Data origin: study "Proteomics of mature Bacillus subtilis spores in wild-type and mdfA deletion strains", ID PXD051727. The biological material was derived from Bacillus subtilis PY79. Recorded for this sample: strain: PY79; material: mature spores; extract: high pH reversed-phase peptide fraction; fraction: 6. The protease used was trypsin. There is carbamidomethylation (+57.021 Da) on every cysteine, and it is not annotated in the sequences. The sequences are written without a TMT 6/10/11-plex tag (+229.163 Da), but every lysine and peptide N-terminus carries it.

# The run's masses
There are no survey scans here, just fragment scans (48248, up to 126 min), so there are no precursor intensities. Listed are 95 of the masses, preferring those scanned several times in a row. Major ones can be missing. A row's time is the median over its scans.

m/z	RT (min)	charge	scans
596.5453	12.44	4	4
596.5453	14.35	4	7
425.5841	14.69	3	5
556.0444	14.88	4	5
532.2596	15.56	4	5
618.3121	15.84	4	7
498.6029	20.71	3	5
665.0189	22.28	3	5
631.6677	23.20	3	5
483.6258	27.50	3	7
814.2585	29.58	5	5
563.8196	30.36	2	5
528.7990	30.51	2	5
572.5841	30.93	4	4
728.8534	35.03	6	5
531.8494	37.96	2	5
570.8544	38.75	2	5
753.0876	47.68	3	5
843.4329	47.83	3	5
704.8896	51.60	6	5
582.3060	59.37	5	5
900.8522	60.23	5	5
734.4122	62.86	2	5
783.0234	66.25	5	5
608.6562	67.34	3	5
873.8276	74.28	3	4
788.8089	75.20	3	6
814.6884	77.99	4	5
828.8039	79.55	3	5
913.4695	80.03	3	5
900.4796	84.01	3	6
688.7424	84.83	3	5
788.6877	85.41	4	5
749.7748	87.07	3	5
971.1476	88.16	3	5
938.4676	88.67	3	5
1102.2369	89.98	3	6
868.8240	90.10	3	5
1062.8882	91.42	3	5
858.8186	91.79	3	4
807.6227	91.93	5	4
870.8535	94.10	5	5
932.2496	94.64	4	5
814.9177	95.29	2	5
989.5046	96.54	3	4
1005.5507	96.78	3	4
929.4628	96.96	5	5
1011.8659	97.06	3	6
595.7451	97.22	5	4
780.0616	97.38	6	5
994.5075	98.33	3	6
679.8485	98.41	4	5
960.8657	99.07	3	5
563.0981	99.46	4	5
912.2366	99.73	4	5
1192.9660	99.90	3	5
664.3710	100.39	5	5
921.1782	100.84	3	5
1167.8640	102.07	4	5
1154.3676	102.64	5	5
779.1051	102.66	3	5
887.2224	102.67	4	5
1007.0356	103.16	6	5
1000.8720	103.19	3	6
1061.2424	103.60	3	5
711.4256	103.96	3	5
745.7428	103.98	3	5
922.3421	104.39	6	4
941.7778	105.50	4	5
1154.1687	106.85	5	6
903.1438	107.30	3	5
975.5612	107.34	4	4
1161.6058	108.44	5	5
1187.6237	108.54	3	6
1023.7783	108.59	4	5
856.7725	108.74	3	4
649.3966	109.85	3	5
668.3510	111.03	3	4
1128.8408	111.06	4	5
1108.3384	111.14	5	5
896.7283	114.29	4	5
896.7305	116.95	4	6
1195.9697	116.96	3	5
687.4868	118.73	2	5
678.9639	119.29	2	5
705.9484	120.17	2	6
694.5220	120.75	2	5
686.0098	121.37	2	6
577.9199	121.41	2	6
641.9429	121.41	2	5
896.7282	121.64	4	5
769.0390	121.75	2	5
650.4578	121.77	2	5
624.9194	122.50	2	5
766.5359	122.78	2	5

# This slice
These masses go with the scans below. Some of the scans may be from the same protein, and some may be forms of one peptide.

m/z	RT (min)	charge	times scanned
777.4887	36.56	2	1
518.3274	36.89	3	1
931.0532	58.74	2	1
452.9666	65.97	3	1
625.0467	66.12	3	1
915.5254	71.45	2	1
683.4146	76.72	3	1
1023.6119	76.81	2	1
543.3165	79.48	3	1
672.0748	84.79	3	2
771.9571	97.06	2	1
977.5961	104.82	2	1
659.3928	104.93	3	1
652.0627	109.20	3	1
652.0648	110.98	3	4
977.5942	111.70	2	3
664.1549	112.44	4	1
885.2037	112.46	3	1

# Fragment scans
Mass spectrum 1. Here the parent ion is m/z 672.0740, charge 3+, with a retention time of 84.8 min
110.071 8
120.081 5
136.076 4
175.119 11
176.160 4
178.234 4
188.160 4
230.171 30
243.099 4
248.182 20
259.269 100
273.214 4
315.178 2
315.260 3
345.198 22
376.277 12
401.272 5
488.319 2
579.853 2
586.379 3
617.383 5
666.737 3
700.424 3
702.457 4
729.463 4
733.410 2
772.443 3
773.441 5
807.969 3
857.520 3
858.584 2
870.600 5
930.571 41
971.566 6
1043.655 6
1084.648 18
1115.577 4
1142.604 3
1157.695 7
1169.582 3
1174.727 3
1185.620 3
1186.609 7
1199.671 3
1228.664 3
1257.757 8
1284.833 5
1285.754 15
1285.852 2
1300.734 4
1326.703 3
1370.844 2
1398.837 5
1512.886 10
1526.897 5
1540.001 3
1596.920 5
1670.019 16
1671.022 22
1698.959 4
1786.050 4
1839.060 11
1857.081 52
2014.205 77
First choice: N[Deamidated]KIDINQLQSLLR (confidence 99%)
Assigned peaks:
* 175.12 = y1
* 230.17 = tag ion
* 345.20 = b1
* 488.32 = y4
* 586.38 = int. KID
* 702.46 = b2
* 729.46 = y6
* 857.52 = y7
* 930.57 = b4
* 971.57 = y8
* 1043.66 = b5
* 1084.65 = y9
* 1157.70 = b6
* 1199.67 = y10
* 1257.76 = a7
* 1285.75 = b7
* 1370.84 = a8
* 1398.84 = b8
* 1526.90 = b9
* 1670.02 = y12
* 1671.02 = y12 M+1
* 2014.21 = precursor

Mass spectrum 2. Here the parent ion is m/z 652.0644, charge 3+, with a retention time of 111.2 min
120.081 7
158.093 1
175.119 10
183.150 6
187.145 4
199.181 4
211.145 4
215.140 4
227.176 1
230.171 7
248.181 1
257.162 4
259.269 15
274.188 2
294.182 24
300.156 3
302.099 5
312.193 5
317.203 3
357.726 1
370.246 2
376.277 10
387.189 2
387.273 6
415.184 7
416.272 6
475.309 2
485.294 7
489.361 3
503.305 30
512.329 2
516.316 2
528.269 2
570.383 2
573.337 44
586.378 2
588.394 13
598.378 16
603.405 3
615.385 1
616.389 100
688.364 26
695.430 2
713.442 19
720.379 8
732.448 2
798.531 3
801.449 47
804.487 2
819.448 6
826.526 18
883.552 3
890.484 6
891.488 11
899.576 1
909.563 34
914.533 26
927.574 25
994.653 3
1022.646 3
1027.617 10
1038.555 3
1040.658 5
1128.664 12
First choice: SVSLPITLIIDGEIVR (confidence 50%) or SVSLPITLIIDGELVR (confidence 50%)
Assigned peaks (best match):
* 158.09 = y1-NH3
* 175.12 = y1
* 183.15 = int. LP-CO
* 187.15 = int. IT-CO
* 199.18 = int. LI-CO
* 211.15 = int. LP
* 215.14 = int. IT
* 227.18 = int. LI
* 230.17 = tag ion
* 257.16 = y2-NH3
* 274.19 = y2
* 294.18 = int. PIT-H2O
* 300.16 = int. GEI
* 302.10 = int. DGE
* 312.19 = int. PIT
* 317.20 = b1
* 370.25 = y3-NH3
* 387.27 = y3
* 415.18 = int. IDGE
* 416.27 = b2
* 475.31 = a3
* 485.29 = b3-H2O
* 503.31 = b3
* 516.32 = y4
* 573.34 = y5
* 588.39 = a4
* 598.38 = b4-H2O
* 616.39 = b4
* 688.36 = y6
* 695.43 = b5-H2O
* 713.44 = b5
* 798.53 = a6
* 801.45 = y7
* 826.53 = b6
* 899.58 = a7
* 909.56 = b7-H2O
* 914.53 = y8
* 927.57 = b7
* 1022.65 = b8-H2O
* 1027.62 = y9
* 1040.66 = b8
* 1128.66 = y10

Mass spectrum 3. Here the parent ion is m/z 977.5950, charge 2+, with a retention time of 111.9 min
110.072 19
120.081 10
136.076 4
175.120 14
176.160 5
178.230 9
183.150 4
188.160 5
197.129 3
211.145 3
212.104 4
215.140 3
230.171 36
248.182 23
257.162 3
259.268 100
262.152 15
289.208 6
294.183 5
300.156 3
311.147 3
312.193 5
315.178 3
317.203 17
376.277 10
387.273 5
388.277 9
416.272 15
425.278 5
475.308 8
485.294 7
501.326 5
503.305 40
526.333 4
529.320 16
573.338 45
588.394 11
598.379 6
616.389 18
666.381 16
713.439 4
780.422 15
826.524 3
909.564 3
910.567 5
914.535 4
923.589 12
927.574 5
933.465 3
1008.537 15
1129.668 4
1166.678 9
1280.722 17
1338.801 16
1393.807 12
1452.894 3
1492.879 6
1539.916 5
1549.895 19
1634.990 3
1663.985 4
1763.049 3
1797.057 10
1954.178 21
First choice: SVSLPITLIIDGEIVR (confidence 50%) or SVSLPITLIIDGELVR (confidence 50%)
Assigned peaks (best match):
* 175.12 = y1
* 230.17 = tag ion
* 257.16 = y2-NH3
* 289.21 = a1
* 294.18 = int. PIT-H2O
* 300.16 = int. GEI
* 312.19 = int. PIT
* 317.20 = b1
* 387.27 = y3
* 388.28 = a2
* 416.27 = b2
* 425.28 = int. LPIT
* 475.31 = a3
* 485.29 = b3-H2O
* 503.31 = b3
* 573.34 = y5
* 588.39 = a4
* 598.38 = b4-H2O
* 616.39 = b4
* 713.44 = b5
* 826.52 = b6
* 909.56 = b7-H2O
* 914.54 = y8
* 927.57 = b7
* 1338.80 = y12
* 1954.18 = precursor

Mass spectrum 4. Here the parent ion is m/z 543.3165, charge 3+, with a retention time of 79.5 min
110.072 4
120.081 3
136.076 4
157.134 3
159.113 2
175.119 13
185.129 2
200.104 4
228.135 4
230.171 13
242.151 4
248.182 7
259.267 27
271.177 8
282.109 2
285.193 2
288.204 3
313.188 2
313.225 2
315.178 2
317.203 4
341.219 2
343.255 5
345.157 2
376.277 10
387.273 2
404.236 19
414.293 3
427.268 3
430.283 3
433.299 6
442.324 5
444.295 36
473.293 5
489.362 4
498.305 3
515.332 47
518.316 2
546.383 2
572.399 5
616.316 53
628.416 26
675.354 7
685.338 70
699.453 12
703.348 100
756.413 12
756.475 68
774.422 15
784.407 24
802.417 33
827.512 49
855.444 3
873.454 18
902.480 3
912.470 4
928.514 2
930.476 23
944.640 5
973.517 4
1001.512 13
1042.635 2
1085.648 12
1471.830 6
First choice: SSPNSVAGALAGVLR (confidence 99%)
Assigned peaks:
* 157.13 = int. AL-CO
* 175.12 = y1
* 185.13 = int. AL
* 200.10 = int. AGA
* 228.14 = int. VAG
* 230.17 = tag ion
* 242.15 = int. GAL
* 271.18 = y2-NH3
* 288.20 = y2
* 313.19 = int. AGAL
* 317.20 = b1
* 341.22 = int. LAGV
* 387.27 = y3
* 404.24 = b2
* 427.27 = y4-NH3
* 444.30 = y4
* 473.29 = a3
* 498.31 = y5-NH3
* 515.33 = y5
* 628.42 = y6
* 685.34 = b5-NH3
* 699.45 = y7
* 756.48 = y8
* 784.41 = b6-NH3
* 827.51 = y9
* 855.44 = b7-NH3
* 912.47 = b8-NH3

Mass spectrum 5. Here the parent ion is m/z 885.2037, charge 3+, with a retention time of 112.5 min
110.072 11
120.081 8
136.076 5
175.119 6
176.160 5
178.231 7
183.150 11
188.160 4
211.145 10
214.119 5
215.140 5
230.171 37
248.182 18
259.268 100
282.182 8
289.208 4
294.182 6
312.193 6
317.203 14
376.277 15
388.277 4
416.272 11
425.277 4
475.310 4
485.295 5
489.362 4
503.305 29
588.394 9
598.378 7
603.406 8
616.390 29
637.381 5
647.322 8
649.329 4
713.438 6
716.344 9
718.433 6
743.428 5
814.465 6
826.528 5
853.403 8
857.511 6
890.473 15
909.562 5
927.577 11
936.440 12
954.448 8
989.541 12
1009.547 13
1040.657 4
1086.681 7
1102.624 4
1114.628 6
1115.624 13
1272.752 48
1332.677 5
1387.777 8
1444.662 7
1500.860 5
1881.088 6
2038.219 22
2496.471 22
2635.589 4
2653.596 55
First choice: SVSLPITLIIDGEIVRDNLK (confidence 50%) or SVSLPITLIIDGELVRDNLK (confidence 50%)
Assigned peaks (best match):
* 230.17 = tag ion
* 289.21 = a1
* 294.18 = int. PIT-H2O
* 312.19 = int. PIT
* 317.20 = b1
* 376.28 = y1
* 388.28 = a2
* 416.27 = b2
* 425.28 = int. LPIT
* 475.31 = a3
* 485.30 = b3-H2O
* 489.36 = y2
* 503.31 = b3
* 588.39 = a4
* 598.38 = b4-H2O
* 603.41 = y3
* 616.39 = b4
* 713.44 = b5
* 718.43 = y4
* 826.53 = b6
* 857.51 = y5-NH3
* 909.56 = b7-H2O
* 927.58 = b7
* 1040.66 = b8
* 1086.68 = y7
* 1272.75 = y9
* 1387.78 = y10
* 1500.86 = y11
* 2038.22 = y16
* 2653.60 = precursor

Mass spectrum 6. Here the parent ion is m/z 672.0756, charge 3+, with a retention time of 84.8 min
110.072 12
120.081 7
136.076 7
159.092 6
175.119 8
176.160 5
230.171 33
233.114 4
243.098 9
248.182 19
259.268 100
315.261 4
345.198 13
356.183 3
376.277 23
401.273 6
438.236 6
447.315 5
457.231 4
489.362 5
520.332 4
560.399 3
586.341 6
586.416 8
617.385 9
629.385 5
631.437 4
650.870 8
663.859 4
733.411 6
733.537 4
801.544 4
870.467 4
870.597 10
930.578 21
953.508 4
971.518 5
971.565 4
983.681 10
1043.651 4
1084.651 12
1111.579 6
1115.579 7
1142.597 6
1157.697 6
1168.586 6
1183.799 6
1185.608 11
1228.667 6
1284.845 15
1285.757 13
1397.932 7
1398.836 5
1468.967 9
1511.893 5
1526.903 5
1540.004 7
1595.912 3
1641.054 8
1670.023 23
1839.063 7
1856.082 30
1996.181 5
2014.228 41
Same precursor as scan 1 and at about the same time. Recurring here: that scan's b6, b7, b8, b9, y1, y8, y9 and y12.
First choice: N[Deamidated]KIDINQLQSLLR (confidence 99%)
Assigned peaks:
* 175.12 = y1
* 230.17 = tag ion
* 345.20 = b1
* 930.58 = b4
* 971.57 = y8
* 1043.65 = b5
* 1084.65 = y9
* 1157.70 = b6
* 1285.76 = b7
* 1398.84 = b8
* 1526.90 = b9
* 1595.91 = b10-H2O
* 1670.02 = y12

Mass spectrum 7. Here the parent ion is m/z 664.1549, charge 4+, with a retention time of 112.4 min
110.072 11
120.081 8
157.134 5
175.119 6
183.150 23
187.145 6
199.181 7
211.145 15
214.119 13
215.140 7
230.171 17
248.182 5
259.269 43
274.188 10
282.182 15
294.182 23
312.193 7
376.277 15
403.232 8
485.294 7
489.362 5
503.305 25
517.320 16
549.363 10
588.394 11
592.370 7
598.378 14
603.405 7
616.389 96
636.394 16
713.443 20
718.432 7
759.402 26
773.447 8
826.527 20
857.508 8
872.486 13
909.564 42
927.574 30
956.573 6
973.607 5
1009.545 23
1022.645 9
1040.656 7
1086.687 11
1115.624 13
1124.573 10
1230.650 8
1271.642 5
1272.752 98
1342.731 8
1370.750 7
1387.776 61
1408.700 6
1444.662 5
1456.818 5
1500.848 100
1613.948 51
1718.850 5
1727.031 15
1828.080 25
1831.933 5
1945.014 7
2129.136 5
First choice: SVSLPITLIIDGEIVRDNLK (confidence 50%) or SVSLPITLIIDGELVRDNLK (confidence 50%)
Assigned peaks (best match):
* 183.15 = int. LP-CO
* 187.15 = int. IT-CO
* 211.15 = int. LP
* 215.14 = int. IT
* 230.17 = tag ion
* 294.18 = int. PIT-H2O
* 312.19 = int. PIT
* 376.28 = y1
* 485.29 = b3-H2O
* 489.36 = y2
* 503.31 = b3
* 588.39 = a4
* 598.38 = b4-H2O
* 603.41 = y3
* 616.39 = b4
* 713.44 = b5
* 718.43 = y4
* 826.53 = b6
* 857.51 = y5-NH3
* 909.56 = b7-H2O
* 927.57 = b7
* 956.57 = y6-NH3
* 973.61 = y6
* 1022.65 = b8-H2O
* 1040.66 = b8
* 1086.69 = y7
* 1272.75 = y9
* 1370.75 = y10-NH3
* 1387.78 = y10
* 1613.95 = y12
* 1727.03 = y13
* 1828.08 = y14

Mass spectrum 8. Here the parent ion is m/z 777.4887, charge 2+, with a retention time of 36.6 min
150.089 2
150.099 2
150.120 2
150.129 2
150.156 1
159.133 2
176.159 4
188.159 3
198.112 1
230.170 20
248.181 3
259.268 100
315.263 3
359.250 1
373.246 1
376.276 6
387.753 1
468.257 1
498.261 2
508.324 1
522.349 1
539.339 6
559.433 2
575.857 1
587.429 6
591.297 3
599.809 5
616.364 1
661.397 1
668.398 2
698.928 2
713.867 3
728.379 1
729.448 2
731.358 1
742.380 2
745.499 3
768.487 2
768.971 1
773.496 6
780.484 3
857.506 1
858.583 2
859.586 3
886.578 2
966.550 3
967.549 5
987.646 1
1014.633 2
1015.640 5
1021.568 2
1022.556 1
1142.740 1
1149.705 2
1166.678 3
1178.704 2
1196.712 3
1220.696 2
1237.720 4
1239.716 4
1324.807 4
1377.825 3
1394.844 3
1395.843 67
First choice: KGELQYK via the M+1 peak (confidence 50%)
Assigned peaks:
* 230.17 = tag ion
* 359.25 = y1-NH3
* 376.28 = y1
* 539.34 = y2
* 559.43 = a1
* 587.43 = b1
* 745.50 = a3
* 773.50 = b3
* 780.48 = y4
* 858.58 = a4
* 859.59 = a4 M+1
* 886.58 = b4
* 966.55 = y6
* 967.55 = y6 M+1
* 1014.63 = b5
* 1015.64 = b5 M+1

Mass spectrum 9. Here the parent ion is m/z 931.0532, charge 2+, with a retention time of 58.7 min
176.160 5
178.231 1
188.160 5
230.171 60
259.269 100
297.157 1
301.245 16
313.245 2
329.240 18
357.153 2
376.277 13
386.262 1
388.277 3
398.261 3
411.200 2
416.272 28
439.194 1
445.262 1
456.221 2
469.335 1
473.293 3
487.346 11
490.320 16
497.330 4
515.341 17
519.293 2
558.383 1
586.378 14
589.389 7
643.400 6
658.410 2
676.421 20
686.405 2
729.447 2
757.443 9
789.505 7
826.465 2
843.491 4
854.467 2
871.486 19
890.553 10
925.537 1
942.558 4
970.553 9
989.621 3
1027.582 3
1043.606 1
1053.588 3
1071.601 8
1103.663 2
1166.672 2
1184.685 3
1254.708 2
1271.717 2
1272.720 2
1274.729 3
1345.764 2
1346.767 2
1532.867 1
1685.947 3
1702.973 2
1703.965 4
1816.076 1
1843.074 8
First choice: VSVAGNNVTISVNK via the M+1 peak (confidence 99%)
Assigned peaks:
* 230.17 = tag ion
* 301.25 = a1
* 329.24 = b1
* 357.15 = int. AGNN
* 376.28 = y1
* 388.28 = a2
* 398.26 = b2-H2O
* 416.27 = b2
* 473.29 = y2-NH3
* 487.35 = a3
* 490.32 = y2
* 497.33 = b3-H2O
* 515.34 = b3
* 558.38 = a4
* 586.38 = b4
* 589.39 = y3
* 643.40 = b5
* 658.41 = y4-H2O
* 676.42 = y4
* 729.45 = a6
* 757.44 = b6
* 789.51 = y5
* 843.49 = a7
* 854.47 = b7-NH3
* 871.49 = b7
* 890.55 = y6
* 942.56 = a8
* 970.55 = b8
* 989.62 = y7
* 1043.61 = a9
* 1053.59 = b9-H2O
* 1071.60 = b9
* 1103.66 = y8
* 1166.67 = b10-H2O
* 1184.69 = b10
* 1271.72 = b11
* 1272.72 = b11 M+1
* 1274.73 = y10
* 1345.76 = y11
* 1346.77 = y11 M+1

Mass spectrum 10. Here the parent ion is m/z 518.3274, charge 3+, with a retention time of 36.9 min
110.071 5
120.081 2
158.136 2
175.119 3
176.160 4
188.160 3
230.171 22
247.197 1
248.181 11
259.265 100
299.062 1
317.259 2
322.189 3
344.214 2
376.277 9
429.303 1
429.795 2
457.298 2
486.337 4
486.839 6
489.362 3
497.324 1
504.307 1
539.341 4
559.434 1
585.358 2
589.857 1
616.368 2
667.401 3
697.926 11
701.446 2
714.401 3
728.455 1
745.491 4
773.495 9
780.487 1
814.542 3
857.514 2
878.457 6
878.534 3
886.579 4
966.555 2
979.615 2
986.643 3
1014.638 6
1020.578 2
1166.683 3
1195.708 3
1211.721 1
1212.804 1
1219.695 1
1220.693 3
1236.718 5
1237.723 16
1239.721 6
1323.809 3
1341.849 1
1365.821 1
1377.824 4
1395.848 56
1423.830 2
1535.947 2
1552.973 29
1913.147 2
First choice: KGELQYK (confidence 90%)
Assigned peaks:
* 230.17 = tag ion
* 376.28 = y1
* 539.34 = y2
* 559.43 = a1
* 667.40 = y3
* 773.50 = b3
* 780.49 = y4
* 886.58 = b4
* 966.56 = y6
* 986.64 = a5
* 1014.64 = b5
* 1552.97 = precursor

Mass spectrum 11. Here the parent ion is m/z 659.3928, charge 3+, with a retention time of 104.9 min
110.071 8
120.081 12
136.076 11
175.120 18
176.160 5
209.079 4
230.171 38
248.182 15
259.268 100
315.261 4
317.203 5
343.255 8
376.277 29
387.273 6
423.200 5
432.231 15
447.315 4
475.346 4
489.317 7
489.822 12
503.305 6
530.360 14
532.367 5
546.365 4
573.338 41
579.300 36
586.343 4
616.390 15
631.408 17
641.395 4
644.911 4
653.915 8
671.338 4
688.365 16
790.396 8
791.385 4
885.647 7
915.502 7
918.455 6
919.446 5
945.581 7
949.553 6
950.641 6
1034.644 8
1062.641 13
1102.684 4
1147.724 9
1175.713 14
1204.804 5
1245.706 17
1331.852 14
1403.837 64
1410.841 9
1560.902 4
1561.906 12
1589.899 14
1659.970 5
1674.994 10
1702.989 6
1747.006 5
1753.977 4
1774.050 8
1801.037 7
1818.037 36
First choice: unidentified

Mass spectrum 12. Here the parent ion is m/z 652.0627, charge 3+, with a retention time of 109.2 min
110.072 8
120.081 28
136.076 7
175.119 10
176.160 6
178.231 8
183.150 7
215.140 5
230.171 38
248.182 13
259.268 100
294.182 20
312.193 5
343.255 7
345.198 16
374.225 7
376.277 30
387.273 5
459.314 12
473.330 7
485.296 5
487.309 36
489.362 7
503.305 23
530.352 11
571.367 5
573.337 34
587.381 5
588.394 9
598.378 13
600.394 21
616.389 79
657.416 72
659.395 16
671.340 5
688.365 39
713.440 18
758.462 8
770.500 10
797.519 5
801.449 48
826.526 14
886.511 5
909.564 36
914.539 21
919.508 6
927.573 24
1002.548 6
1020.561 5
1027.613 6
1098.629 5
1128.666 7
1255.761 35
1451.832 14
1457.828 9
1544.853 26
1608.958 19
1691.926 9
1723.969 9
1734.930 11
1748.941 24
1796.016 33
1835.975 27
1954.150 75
First choice: SVSLPITLIIDGEIVR (confidence 50%) or SVSLPITLIIDGELVR (confidence 50%)
Assigned peaks (best match):
* 175.12 = y1
* 230.17 = tag ion
* 294.18 = int. PIT-H2O
* 312.19 = int. PIT
* 387.27 = y3
* 485.30 = b3-H2O
* 503.31 = b3
* 573.34 = y5
* 588.39 = a4
* 598.38 = b4-H2O
* 616.39 = b4
* 671.34 = y6-NH3
* 688.37 = y6
* 713.44 = b5
* 801.45 = y7
* 826.53 = b6
* 909.56 = b7-H2O
* 914.54 = y8
* 927.57 = b7
* 1027.61 = y9
* 1128.67 = y10

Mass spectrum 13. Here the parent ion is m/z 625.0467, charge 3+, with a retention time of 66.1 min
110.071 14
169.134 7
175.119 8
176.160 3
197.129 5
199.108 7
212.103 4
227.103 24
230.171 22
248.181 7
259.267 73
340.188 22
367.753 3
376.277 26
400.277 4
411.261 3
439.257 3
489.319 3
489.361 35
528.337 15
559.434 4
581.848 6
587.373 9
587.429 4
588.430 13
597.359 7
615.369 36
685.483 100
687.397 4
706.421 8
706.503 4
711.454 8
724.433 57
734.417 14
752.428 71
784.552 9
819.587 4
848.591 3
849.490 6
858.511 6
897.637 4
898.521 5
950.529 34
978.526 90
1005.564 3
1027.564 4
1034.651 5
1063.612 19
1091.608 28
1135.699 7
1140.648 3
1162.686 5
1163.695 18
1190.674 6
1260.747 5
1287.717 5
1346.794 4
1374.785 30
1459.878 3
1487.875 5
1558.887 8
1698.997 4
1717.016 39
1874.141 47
First choice: KFLEGEPNIVIR (confidence 90%)
Assigned peaks:
* 175.12 = y1
* 230.17 = tag ion
* 367.75 = b2^2
* 559.43 = a1
* 581.85 = b6^2
* 587.43 = b1
* 687.40 = b8^2
* 706.50 = a2
* 711.45 = y6
* 819.59 = a3
* 1162.69 = b6
Further peaks fit a co-eluting peptide: LGQSHPELVPVLK (3+, m/z 625.72): y1 376.28, b2 400.28, y2 489.36, b3 528.34, y3 588.43, b4 615.37, y4 685.48, b5 752.43, y5 784.55, y6 897.64, b7 978.53, b8 1091.61, b9 1190.67

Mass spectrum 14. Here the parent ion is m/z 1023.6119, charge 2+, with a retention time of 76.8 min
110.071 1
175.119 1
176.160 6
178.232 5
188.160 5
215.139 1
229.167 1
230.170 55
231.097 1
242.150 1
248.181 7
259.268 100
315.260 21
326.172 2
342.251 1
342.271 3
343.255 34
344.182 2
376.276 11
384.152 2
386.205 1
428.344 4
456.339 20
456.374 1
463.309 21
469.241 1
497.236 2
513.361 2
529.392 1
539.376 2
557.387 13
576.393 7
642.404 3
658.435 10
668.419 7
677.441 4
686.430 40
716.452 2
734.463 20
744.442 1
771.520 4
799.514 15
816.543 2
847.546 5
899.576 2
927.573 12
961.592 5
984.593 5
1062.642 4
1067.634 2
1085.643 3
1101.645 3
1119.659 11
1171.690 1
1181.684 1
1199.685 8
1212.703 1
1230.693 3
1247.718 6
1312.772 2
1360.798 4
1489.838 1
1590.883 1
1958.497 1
First choice: IITEIQGTNIGTISK (confidence 99%)
Assigned peaks:
* 215.14 = int. IT
* 230.17 = tag ion
* 231.10 = int. TE
* 242.15 = int. IQ
* 315.26 = a1
* 326.17 = int. ITE-H2O
* 343.26 = b1
* 344.18 = int. ITE
* 376.28 = y1
* 386.21 = int. GTNI
* 428.34 = a2
* 456.34 = b2
* 463.31 = y2
* 529.39 = a3
* 539.38 = b3-H2O
* 557.39 = b3
* 576.39 = y3
* 658.44 = a4
* 668.42 = b4-H2O
* 677.44 = y4
* 686.43 = b4
* 716.45 = y5-H2O
* 734.46 = y5
* 771.52 = a5
* 799.51 = b5
* 847.55 = y6
* 899.58 = a6
* 927.57 = b6
* 961.59 = y7
* 984.59 = b7
* 1062.64 = y8
* 1067.63 = b8-H2O
* 1085.64 = b8
* 1101.65 = y9-H2O
* 1119.66 = y9
* 1171.69 = a9
* 1181.68 = b9-H2O
* 1199.69 = b9
* 1230.69 = y10-NH3
* 1247.72 = y10
* 1312.77 = b10
* 1360.80 = y11
* 1489.84 = y12
* 1590.88 = y13

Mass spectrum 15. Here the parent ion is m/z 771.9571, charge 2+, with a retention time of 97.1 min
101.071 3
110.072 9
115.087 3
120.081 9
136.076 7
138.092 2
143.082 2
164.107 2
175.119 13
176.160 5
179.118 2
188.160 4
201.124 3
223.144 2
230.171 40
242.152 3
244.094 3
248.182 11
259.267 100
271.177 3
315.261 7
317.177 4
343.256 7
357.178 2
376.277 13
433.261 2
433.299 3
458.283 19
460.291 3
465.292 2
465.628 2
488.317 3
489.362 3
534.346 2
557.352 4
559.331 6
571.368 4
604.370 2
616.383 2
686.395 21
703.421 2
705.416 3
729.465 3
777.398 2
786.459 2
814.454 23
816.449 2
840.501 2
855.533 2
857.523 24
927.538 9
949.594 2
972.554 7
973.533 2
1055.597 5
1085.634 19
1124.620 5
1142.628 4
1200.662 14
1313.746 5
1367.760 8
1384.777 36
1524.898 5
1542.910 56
Against scan 1, the neutral mass is about 471.30 Da lighter. Shared peaks include that scan's y1, y4, y6 and y7. Moved by the same mass: scan 1's b6 to 686.40 (b4 here), b7 to 814.45 (b5 here), b8 to 927.54 (b6 here), b9 to 1055.60 (b7 here).
First choice: IDIN[Deamidated]QLQSLLR (confidence 99%)
Assigned peaks:
* 101.07 = Imm-Q
* 175.12 = y1
* 230.17 = tag ion
* 271.18 = y2-NH3
* 315.26 = a1
* 343.26 = b1
* 357.18 = int. IN[Deamidated]Q
* 458.28 = b2
* 488.32 = y4
* 571.37 = b3
* 616.38 = y5
* 686.40 = b4
* 729.47 = y6
* 786.46 = a5
* 814.45 = b5
* 840.50 = y7-NH3
* 857.52 = y7
* 927.54 = b6
* 972.55 = y8
* 1055.60 = b7
* 1085.63 = y9
* 1124.62 = b8-H2O
* 1142.63 = b8
* 1200.66 = y10
* 1542.91 = precursor

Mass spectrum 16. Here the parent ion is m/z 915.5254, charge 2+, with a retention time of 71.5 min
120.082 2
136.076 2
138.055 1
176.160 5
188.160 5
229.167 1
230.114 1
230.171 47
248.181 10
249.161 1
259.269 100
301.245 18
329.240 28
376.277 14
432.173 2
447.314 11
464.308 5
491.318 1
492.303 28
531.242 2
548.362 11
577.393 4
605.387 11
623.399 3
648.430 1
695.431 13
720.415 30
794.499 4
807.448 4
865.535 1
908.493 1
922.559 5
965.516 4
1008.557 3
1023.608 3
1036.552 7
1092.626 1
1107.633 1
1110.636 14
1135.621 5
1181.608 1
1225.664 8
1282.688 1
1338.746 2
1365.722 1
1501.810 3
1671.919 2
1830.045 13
First choice: VYLN[Deamidated]STGAVFTAK (confidence 99%)
Assigned peaks:
* 120.08 = Imm-F
* 136.08 = Imm-Y
* 230.11 = int. TGA
* 230.17 = tag ion
* 301.25 = a1
* 329.24 = b1
* 376.28 = y1
* 447.31 = y2
* 464.31 = a2
* 492.30 = b2
* 548.36 = y3
* 577.39 = a3
* 605.39 = b3
* 695.43 = y4
* 720.42 = b4
* 794.50 = y5
* 807.45 = b5
* 865.54 = y6
* 908.49 = b6
* 922.56 = y7
* 965.52 = b7
* 1008.56 = a8
* 1023.61 = y8
* 1036.55 = b8
* 1092.63 = y9-H2O
* 1107.63 = a9
* 1110.64 = y9
* 1135.62 = b9
* 1225.66 = y10
* 1282.69 = b10
* 1338.75 = y11
* 1365.72 = b11-H2O
* 1501.81 = y12
* 1830.05 = precursor

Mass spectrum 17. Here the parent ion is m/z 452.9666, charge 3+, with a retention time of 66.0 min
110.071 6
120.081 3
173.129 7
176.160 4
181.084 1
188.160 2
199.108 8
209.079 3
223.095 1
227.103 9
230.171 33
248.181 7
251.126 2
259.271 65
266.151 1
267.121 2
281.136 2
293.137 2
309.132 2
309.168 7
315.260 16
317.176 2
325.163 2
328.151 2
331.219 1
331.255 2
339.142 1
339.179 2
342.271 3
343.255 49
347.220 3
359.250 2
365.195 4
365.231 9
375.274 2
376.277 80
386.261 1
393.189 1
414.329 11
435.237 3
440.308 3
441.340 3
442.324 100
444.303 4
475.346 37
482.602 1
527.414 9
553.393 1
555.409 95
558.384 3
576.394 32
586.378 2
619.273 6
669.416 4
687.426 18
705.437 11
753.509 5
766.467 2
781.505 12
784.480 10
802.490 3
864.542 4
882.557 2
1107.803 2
First choice: IVLPETVK (confidence 99%)
Assigned peaks:
* 199.11 = int. PE-CO
* 227.10 = int. PE
* 230.17 = tag ion
* 315.26 = a1
* 328.15 = int. PET
* 343.26 = b1
* 359.25 = y1-NH3
* 376.28 = y1
* 414.33 = a2
* 442.32 = b2
* 475.35 = y2
* 527.41 = a3
* 555.41 = b3
* 558.38 = y3-H2O
* 576.39 = y3
* 687.43 = y4-H2O
* 705.44 = y4
* 753.51 = a5
* 781.51 = b5
* 784.48 = y5-H2O
* 802.49 = y5
* 864.54 = b6-H2O
* 882.56 = b6

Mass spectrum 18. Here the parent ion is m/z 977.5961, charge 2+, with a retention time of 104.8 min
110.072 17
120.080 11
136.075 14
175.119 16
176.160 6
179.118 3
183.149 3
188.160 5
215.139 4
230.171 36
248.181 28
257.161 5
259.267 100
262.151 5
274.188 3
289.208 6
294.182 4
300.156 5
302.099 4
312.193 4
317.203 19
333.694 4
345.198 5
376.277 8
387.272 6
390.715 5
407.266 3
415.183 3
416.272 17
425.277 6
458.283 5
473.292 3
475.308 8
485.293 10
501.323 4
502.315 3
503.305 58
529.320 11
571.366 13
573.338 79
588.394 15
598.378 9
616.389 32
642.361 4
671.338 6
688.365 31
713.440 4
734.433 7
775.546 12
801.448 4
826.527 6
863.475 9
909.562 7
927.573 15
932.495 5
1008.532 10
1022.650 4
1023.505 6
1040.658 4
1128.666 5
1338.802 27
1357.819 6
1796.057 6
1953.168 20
First choice: SVSLPITLIIDGEIVR (confidence 50%) or SVSLPITLIIDGELVR (confidence 50%)
Assigned peaks (best match):
* 175.12 = y1
* 215.14 = int. IT
* 230.17 = tag ion
* 257.16 = y2-NH3
* 274.19 = y2
* 289.21 = a1
* 294.18 = int. PIT-H2O
* 300.16 = int. GEI
* 302.10 = int. DGE
* 312.19 = int. PIT
* 317.20 = b1
* 387.27 = y3
* 415.18 = int. IDGE
* 416.27 = b2
* 425.28 = int. LPIT
* 475.31 = a3
* 485.29 = b3-H2O
* 503.31 = b3
* 573.34 = y5
* 588.39 = a4
* 598.38 = b4-H2O
* 616.39 = b4
* 671.34 = y6-NH3
* 688.37 = y6
* 713.44 = b5
* 801.45 = y7
* 826.53 = b6
* 909.56 = b7-H2O
* 927.57 = b7
* 1022.65 = b8-H2O
* 1040.66 = b8
* 1128.67 = y10
* 1338.80 = y12

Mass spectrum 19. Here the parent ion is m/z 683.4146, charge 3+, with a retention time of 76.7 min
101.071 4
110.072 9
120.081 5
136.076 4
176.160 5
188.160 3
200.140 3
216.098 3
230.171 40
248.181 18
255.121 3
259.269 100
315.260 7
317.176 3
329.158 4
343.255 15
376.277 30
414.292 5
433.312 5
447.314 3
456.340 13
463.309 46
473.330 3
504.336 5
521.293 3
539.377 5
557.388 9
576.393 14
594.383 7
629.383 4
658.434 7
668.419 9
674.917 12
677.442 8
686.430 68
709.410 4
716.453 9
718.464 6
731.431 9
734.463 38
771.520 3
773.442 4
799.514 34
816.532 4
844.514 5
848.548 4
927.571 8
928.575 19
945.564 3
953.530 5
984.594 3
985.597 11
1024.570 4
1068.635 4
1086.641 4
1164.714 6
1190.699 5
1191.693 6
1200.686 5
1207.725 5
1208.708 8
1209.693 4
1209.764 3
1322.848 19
First choice: IITEIQGTNIGTISK via the M+2 peak (confidence 95%)
Assigned peaks:
* 101.07 = Imm-Q
* 216.10 = int. TN
* 230.17 = tag ion
* 315.26 = a1
* 343.26 = b1
* 376.28 = y1
* 456.34 = b2
* 463.31 = y2
* 539.38 = b3-H2O
* 557.39 = b3
* 576.39 = y3
* 658.43 = a4
* 668.42 = b4-H2O
* 677.44 = y4
* 686.43 = b4
* 716.45 = y5-H2O
* 734.46 = y5
* 771.52 = a5
* 799.51 = b5
* 927.57 = b6
* 928.58 = b6 M+1
* 984.59 = b7
* 985.60 = b7 M+1

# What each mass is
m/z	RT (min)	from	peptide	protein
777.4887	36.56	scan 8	KGELQYK via the M+1 peak (only a guess)	yetF, if the peptide is right
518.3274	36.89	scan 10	KGELQYK	yetF
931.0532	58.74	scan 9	VSVAGNNVTISVNK via the M+1 peak	yncM
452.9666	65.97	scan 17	IVLPETVK	yncM
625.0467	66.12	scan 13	KFLEGEPNIVIR	yetF
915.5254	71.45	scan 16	VYLN[Deamidated]STGAVFTAK	yncM
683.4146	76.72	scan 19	IITEIQGTNIGTISK via the M+2 peak	yncM
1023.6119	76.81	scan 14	IITEIQGTNIGTISK	yncM
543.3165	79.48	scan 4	SSPNSVAGALAGVLR	spoVS
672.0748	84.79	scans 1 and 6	N[Deamidated]KIDINQLQSLLR	yetF
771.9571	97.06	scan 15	IDIN[Deamidated]QLQSLLR	yetF
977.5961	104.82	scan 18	SVSLPITLIIDGEIVR (I or L uncertain)	yetF
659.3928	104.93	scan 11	unassigned	-
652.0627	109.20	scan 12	SVSLPITLIIDGEIVR (I or L uncertain)	yetF
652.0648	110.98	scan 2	SVSLPITLIIDGEIVR (I or L uncertain)	yetF
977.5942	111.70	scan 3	SVSLPITLIIDGEIVR (I or L uncertain)	yetF
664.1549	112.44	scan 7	SVSLPITLIIDGEIVRDNLK (I or L uncertain)	yetF
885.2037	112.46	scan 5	SVSLPITLIIDGEIVRDNLK (I or L uncertain)	yetF

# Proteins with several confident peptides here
- Scans 1, 2, 3, 5, 6, 7, 10, 12, 13, 15 and 18: 6 peptides of UPF0702 transmembrane protein YetF (yetF, O31533). These scans cover residues 88-106, 111-123 and 166-185 of its 231 residues. Scan 8 may belong here too.
- Scans 9, 14, 16, 17 and 19: 4 peptides of Uncharacterized protein YncM (yncM, O31803). These scans cover residues 59-79, 175-189 and 237-250 of its 250 residues.